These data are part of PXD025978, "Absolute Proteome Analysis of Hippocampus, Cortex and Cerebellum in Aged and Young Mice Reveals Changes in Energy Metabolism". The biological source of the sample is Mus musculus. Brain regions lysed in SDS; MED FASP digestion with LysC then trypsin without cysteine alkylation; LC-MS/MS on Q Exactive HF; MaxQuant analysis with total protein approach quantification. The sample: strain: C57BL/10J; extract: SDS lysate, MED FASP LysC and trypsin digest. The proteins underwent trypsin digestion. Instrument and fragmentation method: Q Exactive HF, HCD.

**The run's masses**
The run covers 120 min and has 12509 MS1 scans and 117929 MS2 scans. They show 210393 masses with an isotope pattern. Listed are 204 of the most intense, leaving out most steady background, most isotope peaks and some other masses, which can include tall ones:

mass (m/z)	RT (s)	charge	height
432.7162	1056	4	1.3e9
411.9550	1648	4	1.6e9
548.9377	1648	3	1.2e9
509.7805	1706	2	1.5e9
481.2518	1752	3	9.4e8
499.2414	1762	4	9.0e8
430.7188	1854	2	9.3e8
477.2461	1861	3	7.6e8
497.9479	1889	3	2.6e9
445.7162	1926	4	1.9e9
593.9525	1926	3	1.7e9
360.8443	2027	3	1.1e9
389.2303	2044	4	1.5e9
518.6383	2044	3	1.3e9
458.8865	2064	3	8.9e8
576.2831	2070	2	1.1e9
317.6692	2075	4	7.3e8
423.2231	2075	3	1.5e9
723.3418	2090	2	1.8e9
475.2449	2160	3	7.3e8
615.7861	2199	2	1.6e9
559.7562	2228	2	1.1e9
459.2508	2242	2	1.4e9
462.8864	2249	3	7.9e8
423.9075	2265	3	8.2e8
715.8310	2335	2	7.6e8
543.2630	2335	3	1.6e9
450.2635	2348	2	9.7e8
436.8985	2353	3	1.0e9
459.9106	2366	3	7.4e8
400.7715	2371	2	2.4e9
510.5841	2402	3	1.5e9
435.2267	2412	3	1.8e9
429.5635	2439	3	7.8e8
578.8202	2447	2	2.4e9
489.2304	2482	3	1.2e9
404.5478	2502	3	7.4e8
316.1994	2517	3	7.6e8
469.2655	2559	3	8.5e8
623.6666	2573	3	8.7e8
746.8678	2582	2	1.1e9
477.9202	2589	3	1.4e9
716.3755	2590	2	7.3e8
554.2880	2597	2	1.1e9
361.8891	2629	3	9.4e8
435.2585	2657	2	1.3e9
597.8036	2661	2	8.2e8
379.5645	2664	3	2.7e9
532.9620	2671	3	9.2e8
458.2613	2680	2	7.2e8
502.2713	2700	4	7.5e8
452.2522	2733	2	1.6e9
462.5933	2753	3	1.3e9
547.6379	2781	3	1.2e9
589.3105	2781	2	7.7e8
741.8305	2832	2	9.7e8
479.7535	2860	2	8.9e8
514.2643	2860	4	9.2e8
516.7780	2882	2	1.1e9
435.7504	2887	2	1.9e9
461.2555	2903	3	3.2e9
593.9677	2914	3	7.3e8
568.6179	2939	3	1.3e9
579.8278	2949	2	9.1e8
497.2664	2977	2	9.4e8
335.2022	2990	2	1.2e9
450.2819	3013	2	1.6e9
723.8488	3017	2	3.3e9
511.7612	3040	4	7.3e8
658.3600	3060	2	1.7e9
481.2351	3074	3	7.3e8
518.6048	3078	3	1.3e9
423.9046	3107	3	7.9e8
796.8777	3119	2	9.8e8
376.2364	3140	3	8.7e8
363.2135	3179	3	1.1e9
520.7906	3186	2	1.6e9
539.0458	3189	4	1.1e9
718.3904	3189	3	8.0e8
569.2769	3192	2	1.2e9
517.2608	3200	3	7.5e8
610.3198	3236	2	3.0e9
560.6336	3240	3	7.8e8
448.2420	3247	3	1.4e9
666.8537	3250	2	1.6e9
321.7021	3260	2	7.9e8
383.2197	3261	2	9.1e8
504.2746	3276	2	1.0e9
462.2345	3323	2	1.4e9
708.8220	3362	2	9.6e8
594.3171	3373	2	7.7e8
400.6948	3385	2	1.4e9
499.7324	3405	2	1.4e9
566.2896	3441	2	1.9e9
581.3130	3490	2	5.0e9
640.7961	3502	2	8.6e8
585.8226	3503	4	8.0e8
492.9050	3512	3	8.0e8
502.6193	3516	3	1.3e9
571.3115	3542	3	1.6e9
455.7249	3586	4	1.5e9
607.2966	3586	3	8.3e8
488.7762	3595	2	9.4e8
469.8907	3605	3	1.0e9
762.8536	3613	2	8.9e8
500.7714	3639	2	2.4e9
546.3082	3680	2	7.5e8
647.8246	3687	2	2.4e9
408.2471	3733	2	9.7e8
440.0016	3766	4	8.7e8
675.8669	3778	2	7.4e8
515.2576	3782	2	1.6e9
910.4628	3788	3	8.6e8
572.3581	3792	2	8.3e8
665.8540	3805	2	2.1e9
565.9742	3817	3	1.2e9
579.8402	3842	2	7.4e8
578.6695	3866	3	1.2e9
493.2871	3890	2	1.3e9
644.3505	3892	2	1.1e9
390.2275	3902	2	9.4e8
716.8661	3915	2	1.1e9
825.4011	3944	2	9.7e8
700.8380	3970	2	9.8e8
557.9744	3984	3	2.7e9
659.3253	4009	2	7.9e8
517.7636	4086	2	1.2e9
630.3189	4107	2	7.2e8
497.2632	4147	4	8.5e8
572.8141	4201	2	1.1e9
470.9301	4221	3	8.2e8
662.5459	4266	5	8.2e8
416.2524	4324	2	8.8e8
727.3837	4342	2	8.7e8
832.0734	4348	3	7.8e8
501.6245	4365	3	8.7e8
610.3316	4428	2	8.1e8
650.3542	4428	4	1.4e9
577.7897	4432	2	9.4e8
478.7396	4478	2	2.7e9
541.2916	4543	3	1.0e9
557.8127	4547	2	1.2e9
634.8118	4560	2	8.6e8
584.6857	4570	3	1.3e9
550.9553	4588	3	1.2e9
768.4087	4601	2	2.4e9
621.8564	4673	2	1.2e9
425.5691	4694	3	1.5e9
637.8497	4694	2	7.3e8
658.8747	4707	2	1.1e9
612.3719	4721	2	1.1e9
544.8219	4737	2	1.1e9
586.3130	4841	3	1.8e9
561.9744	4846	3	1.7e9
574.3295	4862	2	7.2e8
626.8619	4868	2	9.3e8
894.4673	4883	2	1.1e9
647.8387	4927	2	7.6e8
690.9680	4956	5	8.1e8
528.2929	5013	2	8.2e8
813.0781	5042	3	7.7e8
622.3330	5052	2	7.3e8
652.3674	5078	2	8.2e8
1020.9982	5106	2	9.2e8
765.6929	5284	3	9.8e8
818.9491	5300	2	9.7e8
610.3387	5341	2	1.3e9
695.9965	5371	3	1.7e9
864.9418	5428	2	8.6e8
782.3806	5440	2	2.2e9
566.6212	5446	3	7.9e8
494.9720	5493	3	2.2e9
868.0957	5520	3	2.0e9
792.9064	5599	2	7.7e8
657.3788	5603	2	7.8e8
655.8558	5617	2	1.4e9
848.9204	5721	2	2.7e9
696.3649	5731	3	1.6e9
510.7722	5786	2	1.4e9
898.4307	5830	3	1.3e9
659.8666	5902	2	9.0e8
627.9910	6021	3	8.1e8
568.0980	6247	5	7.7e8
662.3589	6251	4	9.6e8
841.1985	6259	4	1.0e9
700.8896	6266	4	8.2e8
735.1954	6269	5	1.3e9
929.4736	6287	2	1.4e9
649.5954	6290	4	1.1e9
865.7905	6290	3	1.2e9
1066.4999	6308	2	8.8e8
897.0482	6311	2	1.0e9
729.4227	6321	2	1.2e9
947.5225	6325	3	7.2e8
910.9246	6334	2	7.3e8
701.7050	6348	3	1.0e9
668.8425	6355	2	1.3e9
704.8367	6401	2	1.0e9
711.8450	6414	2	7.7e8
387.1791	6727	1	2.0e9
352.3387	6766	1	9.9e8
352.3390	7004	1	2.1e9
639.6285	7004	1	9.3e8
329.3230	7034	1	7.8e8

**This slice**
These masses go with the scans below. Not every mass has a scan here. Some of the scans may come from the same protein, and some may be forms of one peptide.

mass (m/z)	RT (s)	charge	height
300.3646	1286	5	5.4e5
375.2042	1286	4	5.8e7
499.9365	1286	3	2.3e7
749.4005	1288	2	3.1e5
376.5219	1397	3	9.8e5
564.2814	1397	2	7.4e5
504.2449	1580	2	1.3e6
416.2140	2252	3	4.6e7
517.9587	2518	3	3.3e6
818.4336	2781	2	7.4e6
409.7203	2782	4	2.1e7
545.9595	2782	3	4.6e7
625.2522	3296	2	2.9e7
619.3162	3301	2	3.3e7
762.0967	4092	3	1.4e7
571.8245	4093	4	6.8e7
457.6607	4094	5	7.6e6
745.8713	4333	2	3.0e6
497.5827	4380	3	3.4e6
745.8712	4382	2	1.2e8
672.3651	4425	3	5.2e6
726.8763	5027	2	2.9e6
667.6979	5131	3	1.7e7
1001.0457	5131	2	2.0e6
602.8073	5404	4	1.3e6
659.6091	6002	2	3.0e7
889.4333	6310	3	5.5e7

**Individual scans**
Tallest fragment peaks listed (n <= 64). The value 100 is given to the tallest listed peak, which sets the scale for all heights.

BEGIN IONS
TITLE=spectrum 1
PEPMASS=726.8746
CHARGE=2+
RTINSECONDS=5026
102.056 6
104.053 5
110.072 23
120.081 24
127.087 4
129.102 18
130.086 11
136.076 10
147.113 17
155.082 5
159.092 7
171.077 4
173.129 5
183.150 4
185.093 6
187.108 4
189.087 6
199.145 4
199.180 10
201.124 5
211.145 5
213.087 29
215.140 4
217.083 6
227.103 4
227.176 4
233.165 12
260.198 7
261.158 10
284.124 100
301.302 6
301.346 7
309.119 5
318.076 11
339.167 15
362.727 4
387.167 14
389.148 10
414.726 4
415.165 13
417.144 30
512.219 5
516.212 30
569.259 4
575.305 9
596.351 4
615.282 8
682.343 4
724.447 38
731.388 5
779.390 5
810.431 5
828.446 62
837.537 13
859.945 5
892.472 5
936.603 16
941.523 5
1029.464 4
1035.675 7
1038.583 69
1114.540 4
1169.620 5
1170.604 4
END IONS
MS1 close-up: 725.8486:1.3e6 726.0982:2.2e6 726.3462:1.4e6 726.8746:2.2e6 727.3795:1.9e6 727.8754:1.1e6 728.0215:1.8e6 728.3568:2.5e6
Annotation:
y1+ +K 147.113
y2+ +L 260.198
y5+ +GEE 575.305
y7+ +GV 731.388
y8+ +P 828.446
y8++ 414.726
y9+ +L 941.523
y10+ +P 1038.583
y11+ +M 1169.620
b2+ +PD 213.087
b3+ +A 284.124
b4+ +M 415.165
b5+ +P 512.219
y1-H2O+ 129.102
y1-NH3+ 130.086
y8-H2O+ 810.431
a2+ 185.093
a4+ 387.167
PG-CO internal 127.087
PG internal 155.082
PL-CO internal 183.150
PL internal 211.145
PGVGEE internal 569.259
imm(E) 102.056
imm(M) 104.053
Sequences that fit: {"PDAMPLPGVGEELK": "99%"}
Protein: S-adenosylhomocysteine hydrolase-like protein 1 (Ahcyl1, Q80SW1)

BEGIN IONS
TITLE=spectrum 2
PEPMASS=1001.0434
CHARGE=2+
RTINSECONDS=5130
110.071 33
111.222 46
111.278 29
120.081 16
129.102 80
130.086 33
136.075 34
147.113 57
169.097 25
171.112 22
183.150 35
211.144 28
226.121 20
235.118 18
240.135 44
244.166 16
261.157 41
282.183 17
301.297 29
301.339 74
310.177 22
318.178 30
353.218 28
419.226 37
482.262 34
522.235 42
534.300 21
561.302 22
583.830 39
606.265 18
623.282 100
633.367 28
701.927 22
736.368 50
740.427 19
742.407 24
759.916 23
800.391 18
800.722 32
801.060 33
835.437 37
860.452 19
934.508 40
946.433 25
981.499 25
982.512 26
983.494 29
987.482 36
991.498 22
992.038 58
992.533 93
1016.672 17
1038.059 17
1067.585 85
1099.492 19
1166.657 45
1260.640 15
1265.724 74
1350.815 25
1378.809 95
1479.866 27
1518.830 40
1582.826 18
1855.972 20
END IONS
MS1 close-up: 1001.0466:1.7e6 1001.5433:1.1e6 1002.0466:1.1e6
Annotation:
y1+ +K 147.113
y2+ +N 261.157
y3+ +G 318.178
y4+ +T 419.226
y5+ +C 522.235
y6+ +T 623.282
y7+ +I 736.368
y8+ +V 835.437
y9+ +V 934.508
b9+ 1067.585
b9++ 534.300
b10+ +V 1166.657
b10++ 583.830
b11+ +V 1265.724
b11++ 633.367
b12+ +I 1378.809
b13+ +T 1479.866
b13++ 740.427
y1-H2O+ 129.102
y1-NH3+ 130.086
a12+ 1350.815
prec-H2O++ 992.038
prec-NH3++ 992.533
Sequences that fit: {"LNEVIRQVDVVITCTGNK": "99%"}
Protein: S-adenosylhomocysteine hydrolase-like protein 1 (Ahcyl1, Q80SW1)

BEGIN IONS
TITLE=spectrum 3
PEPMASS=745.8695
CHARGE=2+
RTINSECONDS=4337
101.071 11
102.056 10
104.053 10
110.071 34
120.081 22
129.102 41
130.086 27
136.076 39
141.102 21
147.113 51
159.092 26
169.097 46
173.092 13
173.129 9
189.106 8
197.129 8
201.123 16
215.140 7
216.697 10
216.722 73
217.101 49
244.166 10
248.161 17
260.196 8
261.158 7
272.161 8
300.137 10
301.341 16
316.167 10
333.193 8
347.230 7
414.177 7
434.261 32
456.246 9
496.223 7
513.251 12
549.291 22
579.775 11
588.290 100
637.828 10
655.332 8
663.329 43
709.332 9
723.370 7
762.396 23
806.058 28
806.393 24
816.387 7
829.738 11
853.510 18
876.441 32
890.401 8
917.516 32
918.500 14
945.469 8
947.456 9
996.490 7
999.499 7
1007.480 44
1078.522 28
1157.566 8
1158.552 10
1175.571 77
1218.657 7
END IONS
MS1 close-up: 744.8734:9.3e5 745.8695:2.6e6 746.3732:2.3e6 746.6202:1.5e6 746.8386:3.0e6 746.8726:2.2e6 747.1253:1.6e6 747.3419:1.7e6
Annotation:
y1+ +K 147.113
y2+ +T 248.161
y3+ +V 347.230
y4+ +S 434.261
y5+ +D 549.291
y6+ +N 663.329
y7+ +V 762.396
y8+ +N 876.441
y9+ +M 1007.480
y10+ +A 1078.522
y11+ +P 1175.571
y11++ 588.290
y12++ +V 637.828
b2+ +LC 217.101
b3+ +V 316.167
y1-H2O+ 129.102
y1-NH3+ 130.086
y11-H2O+ 1157.566
y11-NH3+ 1158.552
y11-NH3++ 579.775
a2+ 189.106
PA-CO internal 141.102
PA internal 169.097
VT-CO internal 173.129
VP internal 197.129
VT internal 201.123
CVP internal 300.137
PAMN internal 414.177
PAMNV internal 513.251
imm(M) 104.053
Sequences that fit: {"LCVPAMNVNDSVTK": "99%"}
Protein: S-adenosylhomocysteine hydrolase-like protein 1 (Ahcyl1, Q80SW1) (or a close relative)

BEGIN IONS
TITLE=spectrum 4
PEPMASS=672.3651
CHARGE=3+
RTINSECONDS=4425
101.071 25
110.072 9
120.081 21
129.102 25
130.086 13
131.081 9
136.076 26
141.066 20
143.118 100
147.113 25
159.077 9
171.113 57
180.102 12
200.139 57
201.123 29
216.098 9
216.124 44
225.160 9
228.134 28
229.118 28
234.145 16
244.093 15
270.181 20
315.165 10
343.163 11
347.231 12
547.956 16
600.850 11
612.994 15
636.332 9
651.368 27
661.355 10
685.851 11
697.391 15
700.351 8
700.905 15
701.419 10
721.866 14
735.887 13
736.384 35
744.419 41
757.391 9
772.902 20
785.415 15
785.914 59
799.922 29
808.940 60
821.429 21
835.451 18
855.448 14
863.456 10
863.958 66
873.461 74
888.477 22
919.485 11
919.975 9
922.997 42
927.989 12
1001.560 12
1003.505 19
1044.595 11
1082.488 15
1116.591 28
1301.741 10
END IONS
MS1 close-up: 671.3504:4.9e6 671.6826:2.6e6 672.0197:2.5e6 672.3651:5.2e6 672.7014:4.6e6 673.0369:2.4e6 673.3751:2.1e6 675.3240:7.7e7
Annotation:
y1+ +K 147.113
y2+ +S 234.145
y3+ +L 347.231
y8+ 1044.595
y10++ +GV 600.850
y11+ +T 1301.741
y11++ 651.368
y12++ +V 700.905
y13++ +S 744.419
y14++ +E 808.940
y15++ +E 873.461
y16++ +V 922.997
b2+ +GI 171.113
b3+ +V 270.181
y1-H2O+ 129.102
y1-NH3+ 130.086
a2+ 143.118
TG-CO internal 131.081
TG-H2O internal 141.066
TG internal 159.077
VT internal 201.123
VE internal 229.118
imm(Q) 101.071
imm(H) 110.072
imm(Y) 136.076
Sequences that fit: {"GIVEESVTGVHRLYQLSK": "90%"}
Protein: S-adenosylhomocysteine hydrolase-like protein 1 (Ahcyl1, Q80SW1) (or a close relative)

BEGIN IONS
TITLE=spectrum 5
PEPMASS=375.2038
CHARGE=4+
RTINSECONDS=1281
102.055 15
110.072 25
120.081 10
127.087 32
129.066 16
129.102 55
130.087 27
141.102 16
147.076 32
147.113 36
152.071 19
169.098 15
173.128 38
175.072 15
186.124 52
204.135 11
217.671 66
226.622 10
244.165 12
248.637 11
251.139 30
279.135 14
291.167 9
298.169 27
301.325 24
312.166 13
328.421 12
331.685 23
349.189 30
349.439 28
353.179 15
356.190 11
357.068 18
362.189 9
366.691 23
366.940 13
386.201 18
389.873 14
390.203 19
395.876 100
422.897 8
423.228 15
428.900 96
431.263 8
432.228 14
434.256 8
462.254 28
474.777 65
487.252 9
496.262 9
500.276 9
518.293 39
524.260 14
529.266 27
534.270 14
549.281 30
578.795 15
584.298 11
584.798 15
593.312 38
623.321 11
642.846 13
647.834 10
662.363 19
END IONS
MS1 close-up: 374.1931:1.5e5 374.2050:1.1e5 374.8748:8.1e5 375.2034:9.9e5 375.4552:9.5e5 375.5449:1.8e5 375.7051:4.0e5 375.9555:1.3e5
Annotation:
y1+ +K 147.113
y3+ +RM 434.256
y4+ +D 549.281
y5+ +L 662.363
y5++ 331.685
y8+++ +REH 362.189
y9++ +T 593.312
y9+++ 395.876
y10++ +V 642.846
y10+++ 428.900
y1-H2O+ 129.102
y1-NH3+ 130.087
y8-NH3++ 534.270
y9-NH3++ 584.798
b9-NH3++ 524.260
a2+ 186.124
imm(E) 102.055
imm(H) 110.072
Sequences that fit: {"NVVTREHLDRMK": "99%"}
Protein: S-adenosylhomocysteine hydrolase-like protein 1 (Ahcyl1, Q80SW1) (or a close relative)

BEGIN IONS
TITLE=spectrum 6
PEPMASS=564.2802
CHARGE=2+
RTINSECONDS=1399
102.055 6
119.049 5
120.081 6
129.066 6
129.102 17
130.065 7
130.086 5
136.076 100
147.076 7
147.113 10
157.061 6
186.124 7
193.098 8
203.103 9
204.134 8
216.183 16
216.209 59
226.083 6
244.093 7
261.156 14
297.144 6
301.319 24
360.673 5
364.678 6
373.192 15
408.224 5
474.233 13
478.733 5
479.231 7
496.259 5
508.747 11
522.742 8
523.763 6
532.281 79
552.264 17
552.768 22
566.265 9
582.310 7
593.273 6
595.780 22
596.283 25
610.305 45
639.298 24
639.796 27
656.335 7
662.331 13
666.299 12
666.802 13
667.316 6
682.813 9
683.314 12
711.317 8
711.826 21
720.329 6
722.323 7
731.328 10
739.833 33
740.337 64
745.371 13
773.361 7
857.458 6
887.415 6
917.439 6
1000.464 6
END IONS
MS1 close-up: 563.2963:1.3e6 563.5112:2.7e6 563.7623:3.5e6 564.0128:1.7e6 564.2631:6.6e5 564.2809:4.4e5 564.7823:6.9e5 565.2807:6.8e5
Annotation:
y1+ +K 147.113
y2+ +G 204.134
y3+ +G 261.156
y4+ +F 408.224
b4+ 474.233
b6+ +VM(ox) 720.329
b6++ 360.673
y1-H2O+ 129.102
y1-NH3+ 130.086
y2-H2O+ 186.124
b6-CH4SO+ 656.335
prec-CH4SO++ 532.281
imm(F) 120.081
Sequences that fit: {"RTTDVM(ox)FGGK": "90%"}
Protein: S-adenosylhomocysteine hydrolase-like protein 1 (Ahcyl1, Q80SW1)

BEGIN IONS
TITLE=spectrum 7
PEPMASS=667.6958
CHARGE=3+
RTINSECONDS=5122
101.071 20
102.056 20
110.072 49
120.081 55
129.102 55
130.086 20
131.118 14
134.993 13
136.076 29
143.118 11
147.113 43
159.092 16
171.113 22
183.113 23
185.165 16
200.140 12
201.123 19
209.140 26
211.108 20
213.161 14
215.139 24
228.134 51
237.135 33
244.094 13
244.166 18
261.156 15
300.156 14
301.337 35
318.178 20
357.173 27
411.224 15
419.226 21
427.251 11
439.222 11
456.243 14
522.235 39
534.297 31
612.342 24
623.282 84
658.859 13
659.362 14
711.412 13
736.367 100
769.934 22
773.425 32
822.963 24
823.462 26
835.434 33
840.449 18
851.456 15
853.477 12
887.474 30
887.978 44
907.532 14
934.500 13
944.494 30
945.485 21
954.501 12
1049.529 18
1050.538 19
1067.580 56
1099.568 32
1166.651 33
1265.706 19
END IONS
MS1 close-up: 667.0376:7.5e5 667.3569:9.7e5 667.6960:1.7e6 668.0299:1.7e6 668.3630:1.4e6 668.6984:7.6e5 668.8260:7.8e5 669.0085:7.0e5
Same neutral mass as scan 2, at another charge and at about the same time. The peaks in common include scan 2's y2+, y3+, y4+, y5+, y6+, y7+, y8+ and y9+.
Annotation:
y1+ +K 147.113
y2+ +N 261.156
y3+ +G 318.178
y4+ +T 419.226
y5+ +C 522.235
y6+ +T 623.282
y7+ +I 736.367
y8+ +V 835.434
y9+ +V 934.500
y10+ +D 1049.529
y14++ 773.425
y15++ +V 822.963
y16++ +E 887.474
y17++ +N 944.494
b2+ +LN 228.134
b3+ +E 357.173
b4+ +V 456.243
b7+ +IRQ 853.477
b7++ 427.251
b9+ +VD 1067.580
b9++ 534.297
b10+ +V 1166.651
b11+ +V 1265.706
y1-H2O+ 129.102
y1-NH3+ 130.086
b2-NH3+ 211.108
b4-NH3+ 439.222
a2+ 200.140
VI-CO internal 185.165
VI internal 213.161
IT internal 215.139
NE internal 244.094
imm(Q) 101.071
imm(E) 102.056
y15++ M+1 823.462
y16++ M+1 887.978
y10+ M+1 1050.538
Sequences that fit: {"LNEVIRQVDVVITCTGNK": "99%"}
Protein: S-adenosylhomocysteine hydrolase-like protein 1 (Ahcyl1, Q80SW1)

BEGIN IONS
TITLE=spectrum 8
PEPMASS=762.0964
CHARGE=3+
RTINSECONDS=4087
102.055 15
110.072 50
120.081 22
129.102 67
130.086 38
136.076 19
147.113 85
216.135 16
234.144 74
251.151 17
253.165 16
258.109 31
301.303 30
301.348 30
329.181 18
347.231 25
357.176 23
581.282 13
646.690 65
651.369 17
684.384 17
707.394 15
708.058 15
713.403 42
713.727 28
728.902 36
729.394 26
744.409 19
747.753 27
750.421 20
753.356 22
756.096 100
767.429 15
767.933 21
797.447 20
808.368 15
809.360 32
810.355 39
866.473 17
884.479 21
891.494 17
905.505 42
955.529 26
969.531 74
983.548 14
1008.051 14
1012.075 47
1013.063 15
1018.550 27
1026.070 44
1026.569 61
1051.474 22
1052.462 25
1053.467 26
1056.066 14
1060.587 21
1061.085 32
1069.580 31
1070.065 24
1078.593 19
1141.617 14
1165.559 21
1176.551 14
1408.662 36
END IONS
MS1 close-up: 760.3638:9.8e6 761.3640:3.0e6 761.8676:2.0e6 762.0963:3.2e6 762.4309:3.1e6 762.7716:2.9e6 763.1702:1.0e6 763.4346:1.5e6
Relative to scan 4, this peptide measures about 269.19 Da heavier. Shared peaks include that scan's y1+, y2+, y3+, y11++ and y13++. Moved by the same mass, divided by the ion's charge: scan 4's y15++ to 1008.051 (y18++ here).
Annotation:
y1+ +K 147.113
y2+ +S 234.144
y3+ +L 347.231
y11++ 651.369
y13++ +SV 744.409
y18++ 1008.051
b7+ 797.447
b8+ +S 884.479
b9+ +V 983.548
b11+ +TG 1141.617
b14++ +VHR 767.429
b16++ +LY 905.505
b17++ +Q 969.531
b18++ +L 1026.070
b19++ +S 1069.580
y1-H2O+ 129.102
y1-NH3+ 130.086
y2-H2O+ 216.135
y8-H2O+ 1026.569
b2-NH3+ 253.165
b8-H2O+ 866.473
b19-H2O++ 1060.587
b19-NH3++ 1061.085
prec-H2O+++ 756.096
QLS internal 329.181
imm(E) 102.055
imm(H) 110.072
imm(Y) 136.076
b14++ M+1 767.933
Sequences that fit: {"IRGIVEESVTGVHRLYQLSK": "99%"}
Protein: S-adenosylhomocysteine hydrolase-like protein 1 (Ahcyl1, Q80SW1)

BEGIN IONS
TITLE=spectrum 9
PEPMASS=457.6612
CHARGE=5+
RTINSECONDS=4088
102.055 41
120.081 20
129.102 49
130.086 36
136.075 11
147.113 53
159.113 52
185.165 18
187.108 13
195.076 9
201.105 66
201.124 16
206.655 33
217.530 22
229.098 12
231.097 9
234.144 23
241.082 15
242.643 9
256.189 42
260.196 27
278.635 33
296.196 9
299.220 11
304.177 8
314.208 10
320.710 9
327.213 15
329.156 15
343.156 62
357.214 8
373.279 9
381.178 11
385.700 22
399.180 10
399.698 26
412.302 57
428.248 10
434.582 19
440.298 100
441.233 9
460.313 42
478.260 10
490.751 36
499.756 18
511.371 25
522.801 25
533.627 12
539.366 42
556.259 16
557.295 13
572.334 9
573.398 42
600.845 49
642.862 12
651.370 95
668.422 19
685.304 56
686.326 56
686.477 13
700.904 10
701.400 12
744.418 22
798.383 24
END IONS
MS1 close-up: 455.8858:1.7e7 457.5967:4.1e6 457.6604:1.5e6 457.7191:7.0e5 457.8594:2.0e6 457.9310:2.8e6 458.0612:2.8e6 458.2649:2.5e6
Same neutral mass as scan 8, in a different charge state and at about the same time. The peaks in common include scan 8's y1+, y2+, y11++ and y13++.
Annotation:
y1+ +K 147.113
y2+ +S 234.144
y8++ 522.801
y9++ +V 572.334
y10++ +G 600.845
y11++ +T 651.370
y11+++ 434.582
y12++ +V 700.904
y13++ +S 744.418
b3+ +IRG 327.213
b4+ +I 440.298
b5+ +V 539.366
y1-H2O+ 129.102
y1-NH3+ 130.086
y11-NH3++ 642.862
a3+ 299.220
a4+ 412.302
a5+ 511.371
VTGV internal 357.214
imm(E) 102.055
imm(Y) 136.075
y12++ M+1 701.400
Sequences that fit: {"IRGIVEESVTGVHRLYQLSK": "99%"}
Protein: S-adenosylhomocysteine hydrolase-like protein 1 (Ahcyl1, Q80SW1)
Likely interfering peptide: FRHDEIISLLK (3+), giving y2+ 260.196, b2+ 304.177, y3+ 373.279, b3+ 441.233, y4+ 460.313, b4+ 556.259, y5+ 573.398, b5+ 685.304, y6+ 686.477

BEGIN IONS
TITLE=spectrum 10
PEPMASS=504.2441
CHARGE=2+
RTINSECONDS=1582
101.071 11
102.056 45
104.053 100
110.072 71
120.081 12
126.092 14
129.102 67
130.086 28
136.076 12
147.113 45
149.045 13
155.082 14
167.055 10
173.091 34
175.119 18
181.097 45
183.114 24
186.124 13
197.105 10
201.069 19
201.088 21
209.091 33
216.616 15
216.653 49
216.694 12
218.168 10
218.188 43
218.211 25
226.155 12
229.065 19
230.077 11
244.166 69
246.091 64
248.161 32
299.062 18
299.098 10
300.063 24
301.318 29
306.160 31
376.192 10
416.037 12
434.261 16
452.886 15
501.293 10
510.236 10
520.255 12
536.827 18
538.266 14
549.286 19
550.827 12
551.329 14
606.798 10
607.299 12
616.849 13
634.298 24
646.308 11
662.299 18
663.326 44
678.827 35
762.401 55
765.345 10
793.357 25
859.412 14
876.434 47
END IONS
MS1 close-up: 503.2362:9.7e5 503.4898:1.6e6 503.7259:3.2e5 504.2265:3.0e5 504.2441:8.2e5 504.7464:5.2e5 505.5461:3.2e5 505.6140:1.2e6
Against scan 3, this peptide measures about 483.25 Da lighter. Shared peaks include scan 3's y1+, y2+, y4+, y5+, y6+, y7+ and y8+.
Annotation:
y1+ +K 147.113
y2+ +T 248.161
y4+ +SV 434.261
y5+ +D 549.286
y6+ +N 663.326
y7+ +V 762.401
y8+ +N 876.434
b2+ +MN 246.091
y1-H2O+ 129.102
y1-NH3+ 130.086
y6-NH3+ 646.308
y8-NH3+ 859.412
b2-NH3+ 229.065
imm(M) 104.053
Sequences that fit: {"MNVNDSVTK": "99%"}
Protein: S-adenosylhomocysteine hydrolase-like protein 1 (Ahcyl1, Q80SW1) (or a close relative)

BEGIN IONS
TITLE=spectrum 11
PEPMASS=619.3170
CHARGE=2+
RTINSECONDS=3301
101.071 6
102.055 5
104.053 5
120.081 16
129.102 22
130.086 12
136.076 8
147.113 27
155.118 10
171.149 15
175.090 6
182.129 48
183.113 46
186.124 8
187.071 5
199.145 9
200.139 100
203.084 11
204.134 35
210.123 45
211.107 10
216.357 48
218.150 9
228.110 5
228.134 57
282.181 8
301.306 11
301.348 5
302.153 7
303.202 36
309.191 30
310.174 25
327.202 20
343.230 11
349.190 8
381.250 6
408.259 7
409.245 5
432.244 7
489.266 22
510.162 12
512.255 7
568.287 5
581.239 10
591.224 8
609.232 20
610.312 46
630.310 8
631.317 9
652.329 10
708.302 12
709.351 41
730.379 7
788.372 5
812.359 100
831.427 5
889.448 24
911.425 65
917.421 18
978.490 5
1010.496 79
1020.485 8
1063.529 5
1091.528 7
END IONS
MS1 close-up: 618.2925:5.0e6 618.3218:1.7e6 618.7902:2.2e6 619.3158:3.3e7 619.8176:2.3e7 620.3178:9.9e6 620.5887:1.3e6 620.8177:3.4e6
Annotation:
y1+ +K 147.113
y2+ +G 204.134
y3+ +V 303.202
y4+ +E 432.244
y5+ +G 489.266
y6+ +Y 652.329
y7+ +G 709.351
y8+ +C 812.359
y9+ +V 911.425
y10+ +V 1010.496
b2+ +QV 228.134
b3+ +V 327.202
y1-H2O+ 129.102
y1-NH3+ 130.086
y2-H2O+ 186.124
b2-H2O+ 210.123
b2-NH3+ 211.107
b3-H2O+ 309.191
b3-NH3+ 310.174
b4-H2O+ 408.259
b4-NH3+ 409.245
b5-NH3+ 512.255
b6-H2O+ 568.287
b8-H2O+ 788.372
b9-H2O+ 917.421
a1+ 101.071
a2+ 200.139
prec-H2O++ 610.312
VV-CO internal 171.149
VC-CO internal 175.090
GE internal 187.071
VV internal 199.145
VC internal 203.084
VVC internal 302.153
imm(E) 102.055
imm(Y) 136.076
Sequences that fit: {"QVVVCGYGEVGK": "99%"}
Protein: S-adenosylhomocysteine hydrolase-like protein 1 (Ahcyl1, Q80SW1) (or a close relative)

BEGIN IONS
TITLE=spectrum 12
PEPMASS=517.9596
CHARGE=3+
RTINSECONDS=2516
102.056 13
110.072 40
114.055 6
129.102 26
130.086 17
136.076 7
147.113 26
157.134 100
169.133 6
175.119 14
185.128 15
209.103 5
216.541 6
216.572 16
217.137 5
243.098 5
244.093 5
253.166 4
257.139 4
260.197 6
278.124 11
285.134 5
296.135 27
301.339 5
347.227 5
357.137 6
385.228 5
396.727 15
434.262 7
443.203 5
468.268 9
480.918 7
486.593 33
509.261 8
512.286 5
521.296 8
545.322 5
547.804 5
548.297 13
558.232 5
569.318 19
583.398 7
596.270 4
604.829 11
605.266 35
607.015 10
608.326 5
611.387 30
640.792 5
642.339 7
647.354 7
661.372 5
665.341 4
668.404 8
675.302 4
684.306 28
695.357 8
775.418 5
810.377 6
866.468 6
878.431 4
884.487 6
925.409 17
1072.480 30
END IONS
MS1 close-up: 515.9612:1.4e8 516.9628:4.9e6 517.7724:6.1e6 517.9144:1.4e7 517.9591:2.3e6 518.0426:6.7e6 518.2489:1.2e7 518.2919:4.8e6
Annotation:
y1+ +R 175.119
y4+ +GVH 468.268
y5+ +T 569.318
b6+ 668.404
b8+ +ES 884.487
y11-NH3++ 604.829
b2-NH3+ 253.166
b8-H2O+ 866.468
prec-NH3+++ 512.286
imm(E) 102.056
imm(H) 110.072
Sequences that fit: {"IRGIVEESVTGVHR": "90%"}
Protein: S-adenosylhomocysteine hydrolase-like protein 1 (Ahcyl1, Q80SW1)
Likely interfering peptide: AISAHFDDSSSSSLK (3+), giving y1+ 147.113, b2+ 185.128, y2+ 260.197, y3+ 347.227, y4+ 434.262, y5+ 521.296, y6+ 608.326, y7+ 695.357, y9+ 925.409, y10+ 1072.480

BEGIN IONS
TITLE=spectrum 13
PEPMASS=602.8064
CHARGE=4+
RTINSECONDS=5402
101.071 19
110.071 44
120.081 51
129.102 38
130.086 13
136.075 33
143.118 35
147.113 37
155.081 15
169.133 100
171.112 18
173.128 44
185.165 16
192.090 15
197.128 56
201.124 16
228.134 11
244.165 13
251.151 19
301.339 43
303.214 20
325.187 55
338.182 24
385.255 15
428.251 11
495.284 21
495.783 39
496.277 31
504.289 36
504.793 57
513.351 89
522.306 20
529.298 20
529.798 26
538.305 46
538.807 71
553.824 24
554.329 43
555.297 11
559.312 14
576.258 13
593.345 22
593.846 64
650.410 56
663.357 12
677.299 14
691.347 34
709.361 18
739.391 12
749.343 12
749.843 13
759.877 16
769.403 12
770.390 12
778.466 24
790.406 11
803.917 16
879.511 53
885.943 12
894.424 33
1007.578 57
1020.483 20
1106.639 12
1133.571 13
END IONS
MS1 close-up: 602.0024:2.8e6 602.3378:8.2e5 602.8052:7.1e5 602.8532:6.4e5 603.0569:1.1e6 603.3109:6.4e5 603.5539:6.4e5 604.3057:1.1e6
Annotation:
y1+ +K 147.113
y5+ 576.258
y6+ +T 677.299
y7+ +L 790.406
y9+ +TE 1020.483
y10+ +L 1133.571
y16++ 894.424
y21+++ 770.390
b2+ +VA 171.112
y1-H2O+ 129.102
y1-NH3+ 130.086
y2-NH3+ 201.124
a2+ 143.118
imm(Q) 101.071
imm(H) 110.071
imm(F) 120.081
Sequences that fit: {"VASLHLPSFDAHLTELTDDQAK": "90%"}
Protein: S-adenosylhomocysteine hydrolase-like protein 1 (Ahcyl1, Q80SW1)

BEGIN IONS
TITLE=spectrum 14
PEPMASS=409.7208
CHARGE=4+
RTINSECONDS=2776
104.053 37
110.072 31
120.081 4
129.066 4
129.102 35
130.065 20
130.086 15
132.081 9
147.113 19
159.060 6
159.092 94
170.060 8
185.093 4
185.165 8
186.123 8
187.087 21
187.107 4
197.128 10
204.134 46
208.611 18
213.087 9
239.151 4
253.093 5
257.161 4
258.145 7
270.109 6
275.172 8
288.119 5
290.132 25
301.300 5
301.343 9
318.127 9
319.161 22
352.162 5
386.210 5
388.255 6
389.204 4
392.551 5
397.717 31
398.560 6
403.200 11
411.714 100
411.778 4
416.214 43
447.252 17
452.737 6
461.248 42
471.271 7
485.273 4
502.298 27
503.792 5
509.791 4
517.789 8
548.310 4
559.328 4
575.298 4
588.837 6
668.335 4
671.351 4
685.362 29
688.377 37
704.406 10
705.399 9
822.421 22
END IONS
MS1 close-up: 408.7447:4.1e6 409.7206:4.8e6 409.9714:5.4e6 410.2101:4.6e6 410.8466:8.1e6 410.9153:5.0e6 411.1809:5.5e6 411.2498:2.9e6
Annotation:
y1+ +K 147.113
y2+ +G 204.134
y3+ +D 319.161
y4+ +P 416.214
y4++ 208.611
y10+++ 389.204
b4+ 471.271
b6+ +VD 685.362
b7+ +H 822.421
b7++ 411.714
b8++ +V 461.248
b9++ +I 517.789
y1-H2O+ 129.102
y1-NH3+ 130.086
y2-H2O+ 186.123
y2-NH3+ 187.107
b2-NH3+ 239.151
b6-NH3+ 668.335
b7-NH3++ 403.200
b8-NH3++ 452.737
PD-CO internal 185.093
PD internal 213.087
DH internal 253.093
PDG internal 270.109
VDH internal 352.162
imm(H) 110.072
imm(W) 159.092
Sequences that fit: {"VRSQVDHVIWPDGK": "99%"}
Protein: S-adenosylhomocysteine hydrolase-like protein 1 (Ahcyl1, Q80SW1) (or a close relative)

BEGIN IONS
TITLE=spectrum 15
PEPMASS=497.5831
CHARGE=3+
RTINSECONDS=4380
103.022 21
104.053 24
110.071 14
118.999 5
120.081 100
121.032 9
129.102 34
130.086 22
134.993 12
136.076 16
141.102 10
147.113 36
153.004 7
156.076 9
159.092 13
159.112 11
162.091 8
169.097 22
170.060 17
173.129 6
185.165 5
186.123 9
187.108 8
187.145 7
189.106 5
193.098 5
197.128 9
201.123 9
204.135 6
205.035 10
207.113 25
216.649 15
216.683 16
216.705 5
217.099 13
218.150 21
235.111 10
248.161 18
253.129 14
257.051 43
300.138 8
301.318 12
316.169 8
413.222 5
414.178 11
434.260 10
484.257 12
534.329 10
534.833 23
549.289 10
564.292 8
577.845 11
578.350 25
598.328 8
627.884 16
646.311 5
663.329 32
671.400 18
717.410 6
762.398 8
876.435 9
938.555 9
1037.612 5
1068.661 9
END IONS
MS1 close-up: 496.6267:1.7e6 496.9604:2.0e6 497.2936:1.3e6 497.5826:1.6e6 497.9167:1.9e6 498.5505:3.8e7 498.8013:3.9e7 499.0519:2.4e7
The same neutral mass as scan 3, in a different charge state. The peaks in common include scan 3's b3+, y1+, y2+, y4+, y5+, y6+, y7+ and y8+.
Annotation:
y1+ +K 147.113
y2+ +T 248.161
y4+ +SV 434.260
y5+ +D 549.289
y6+ +N 663.329
y7+ +V 762.398
y8+ +N 876.435
b2+ +LC 217.099
b3+ +V 316.169
b4+ +P 413.222
b5+ +A 484.257
y1-H2O+ 129.102
y1-NH3+ 130.086
a2+ 189.106
CVP internal 300.138
PAMN internal 414.178
imm(M) 104.053
Sequences that fit: {"LCVPAMNVNDSVTK": "99%"}
Protein: S-adenosylhomocysteine hydrolase-like protein 1 (Ahcyl1, Q80SW1) (or a close relative)

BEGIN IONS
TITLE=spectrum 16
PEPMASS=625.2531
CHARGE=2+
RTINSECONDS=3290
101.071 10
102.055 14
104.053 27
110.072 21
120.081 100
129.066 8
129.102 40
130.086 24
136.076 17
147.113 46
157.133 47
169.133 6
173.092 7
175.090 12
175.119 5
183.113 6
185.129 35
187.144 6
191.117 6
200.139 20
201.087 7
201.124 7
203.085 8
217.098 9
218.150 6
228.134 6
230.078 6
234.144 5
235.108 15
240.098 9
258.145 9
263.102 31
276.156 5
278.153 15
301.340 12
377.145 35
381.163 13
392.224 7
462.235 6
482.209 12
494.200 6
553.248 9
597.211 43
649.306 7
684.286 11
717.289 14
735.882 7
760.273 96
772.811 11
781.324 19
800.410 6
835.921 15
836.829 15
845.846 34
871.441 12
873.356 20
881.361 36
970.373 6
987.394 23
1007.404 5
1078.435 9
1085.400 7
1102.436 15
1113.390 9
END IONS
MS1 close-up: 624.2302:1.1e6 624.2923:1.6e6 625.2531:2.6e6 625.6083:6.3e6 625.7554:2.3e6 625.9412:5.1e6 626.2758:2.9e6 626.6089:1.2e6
Annotation:
y4+ 494.200
y5+ +C 597.211
y6+ +Y 760.273
y7+ +L 873.356
y8+ +N 987.394
y9+ +D 1102.436
b2+ +FD 263.102
b3+ +N 377.145
y8-NH3+ 970.373
y9-NH3+ 1085.400
a2+ 235.108
imm(E) 102.055
imm(F) 120.081
imm(Y) 136.076
Sequences that fit: {"FDNLYCCRES": "99%"}
Protein: S-adenosylhomocysteine hydrolase-like protein 1 (Ahcyl1, Q80SW1) (or a close relative)

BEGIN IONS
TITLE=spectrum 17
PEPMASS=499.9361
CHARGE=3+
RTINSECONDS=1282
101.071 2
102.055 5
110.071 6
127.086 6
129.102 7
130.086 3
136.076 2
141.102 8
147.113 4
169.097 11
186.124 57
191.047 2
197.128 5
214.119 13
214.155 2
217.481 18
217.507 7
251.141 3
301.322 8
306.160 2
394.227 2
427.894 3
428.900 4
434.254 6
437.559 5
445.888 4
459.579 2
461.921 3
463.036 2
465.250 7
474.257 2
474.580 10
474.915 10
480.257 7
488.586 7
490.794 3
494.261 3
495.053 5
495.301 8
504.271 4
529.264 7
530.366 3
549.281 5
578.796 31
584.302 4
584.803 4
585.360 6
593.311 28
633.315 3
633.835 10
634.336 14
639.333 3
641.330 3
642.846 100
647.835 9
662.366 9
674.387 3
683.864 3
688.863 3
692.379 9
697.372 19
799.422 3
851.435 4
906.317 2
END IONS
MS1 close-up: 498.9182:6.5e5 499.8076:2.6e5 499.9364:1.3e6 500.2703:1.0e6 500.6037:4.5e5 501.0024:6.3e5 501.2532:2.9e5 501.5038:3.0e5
The same neutral mass as scan 5, in a different charge state and at about the same time. Shared peaks include scan 5's y1+, y3+, y4+, y5+, y9++, y10++ and y10+++.
Annotation:
y1+ +K 147.113
y3+ +RM 434.254
y4+ +D 549.281
y5+ +L 662.366
y6+ +H 799.422
y9++ +TRE 593.311
y10++ +V 642.846
y10+++ 428.900
y11++ +V 692.379
y11+++ 461.921
b2+ +NV 214.119
y1-H2O+ 129.102
y1-NH3+ 130.086
y9-H2O++ 584.302
y9-NH3++ 584.803
y10-H2O++ 633.835
y10-NH3++ 634.336
y11-NH3++ 683.864
a2+ 186.124
prec-NH3+++ 494.261
imm(E) 102.055
imm(H) 110.071
Sequences that fit: {"NVVTREHLDRMK": "99%"}
Protein: S-adenosylhomocysteine hydrolase-like protein 1 (Ahcyl1, Q80SW1) (or a close relative)

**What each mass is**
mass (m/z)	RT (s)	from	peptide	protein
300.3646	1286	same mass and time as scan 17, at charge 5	NVVTREHLDRMK	Ahcyl1 (or a close relative)
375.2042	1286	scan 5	NVVTREHLDRMK	Ahcyl1 (or a close relative)
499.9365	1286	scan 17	NVVTREHLDRMK	Ahcyl1 (or a close relative)
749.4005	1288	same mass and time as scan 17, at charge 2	NVVTREHLDRMK	Ahcyl1 (or a close relative)
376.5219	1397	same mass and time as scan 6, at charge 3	RTTDVM(ox)FGGK	Ahcyl1
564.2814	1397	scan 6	RTTDVM(ox)FGGK	Ahcyl1
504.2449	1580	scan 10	MNVNDSVTK	Ahcyl1 (or a close relative)
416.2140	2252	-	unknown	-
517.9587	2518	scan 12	IRGIVEESVTGVHR	Ahcyl1
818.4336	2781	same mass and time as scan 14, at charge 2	VRSQVDHVIWPDGK	Ahcyl1 (or a close relative)
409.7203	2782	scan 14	VRSQVDHVIWPDGK	Ahcyl1 (or a close relative)
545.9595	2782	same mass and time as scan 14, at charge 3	VRSQVDHVIWPDGK	Ahcyl1 (or a close relative)
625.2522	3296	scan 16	FDNLYCCRES	Ahcyl1 (or a close relative)
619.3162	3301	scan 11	QVVVCGYGEVGK	Ahcyl1 (or a close relative)
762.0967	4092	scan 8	IRGIVEESVTGVHRLYQLSK	Ahcyl1
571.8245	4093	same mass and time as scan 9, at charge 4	IRGIVEESVTGVHRLYQLSK	Ahcyl1
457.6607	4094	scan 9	IRGIVEESVTGVHRLYQLSK	Ahcyl1
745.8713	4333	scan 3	LCVPAMNVNDSVTK	Ahcyl1 (or a close relative)
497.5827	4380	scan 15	LCVPAMNVNDSVTK	Ahcyl1 (or a close relative)
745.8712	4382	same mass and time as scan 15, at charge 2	LCVPAMNVNDSVTK	Ahcyl1 (or a close relative)
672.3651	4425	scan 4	GIVEESVTGVHRLYQLSK	Ahcyl1 (or a close relative)
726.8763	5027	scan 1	PDAMPLPGVGEELK	Ahcyl1
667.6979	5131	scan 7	LNEVIRQVDVVITCTGNK	Ahcyl1
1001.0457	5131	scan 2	LNEVIRQVDVVITCTGNK	Ahcyl1
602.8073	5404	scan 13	VASLHLPSFDAHLTELTDDQAK	Ahcyl1
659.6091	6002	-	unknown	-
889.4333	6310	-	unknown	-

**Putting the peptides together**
- Scans 1, 2, 3, 4, 5, 6, 7, 8, 9, 10, 11, 12, 13, 14, 15, 16 and 17: 13 peptides of S-adenosylhomocysteine hydrolase-like protein 1 (Ahcyl1, Q80SW1). These scans cover residues 4-17, 248-267, 271-284, 287-296, 303-324, 360-389, 419-432 and 492-513 of its 530 residues. 7 of the peptides could also come from a close relative.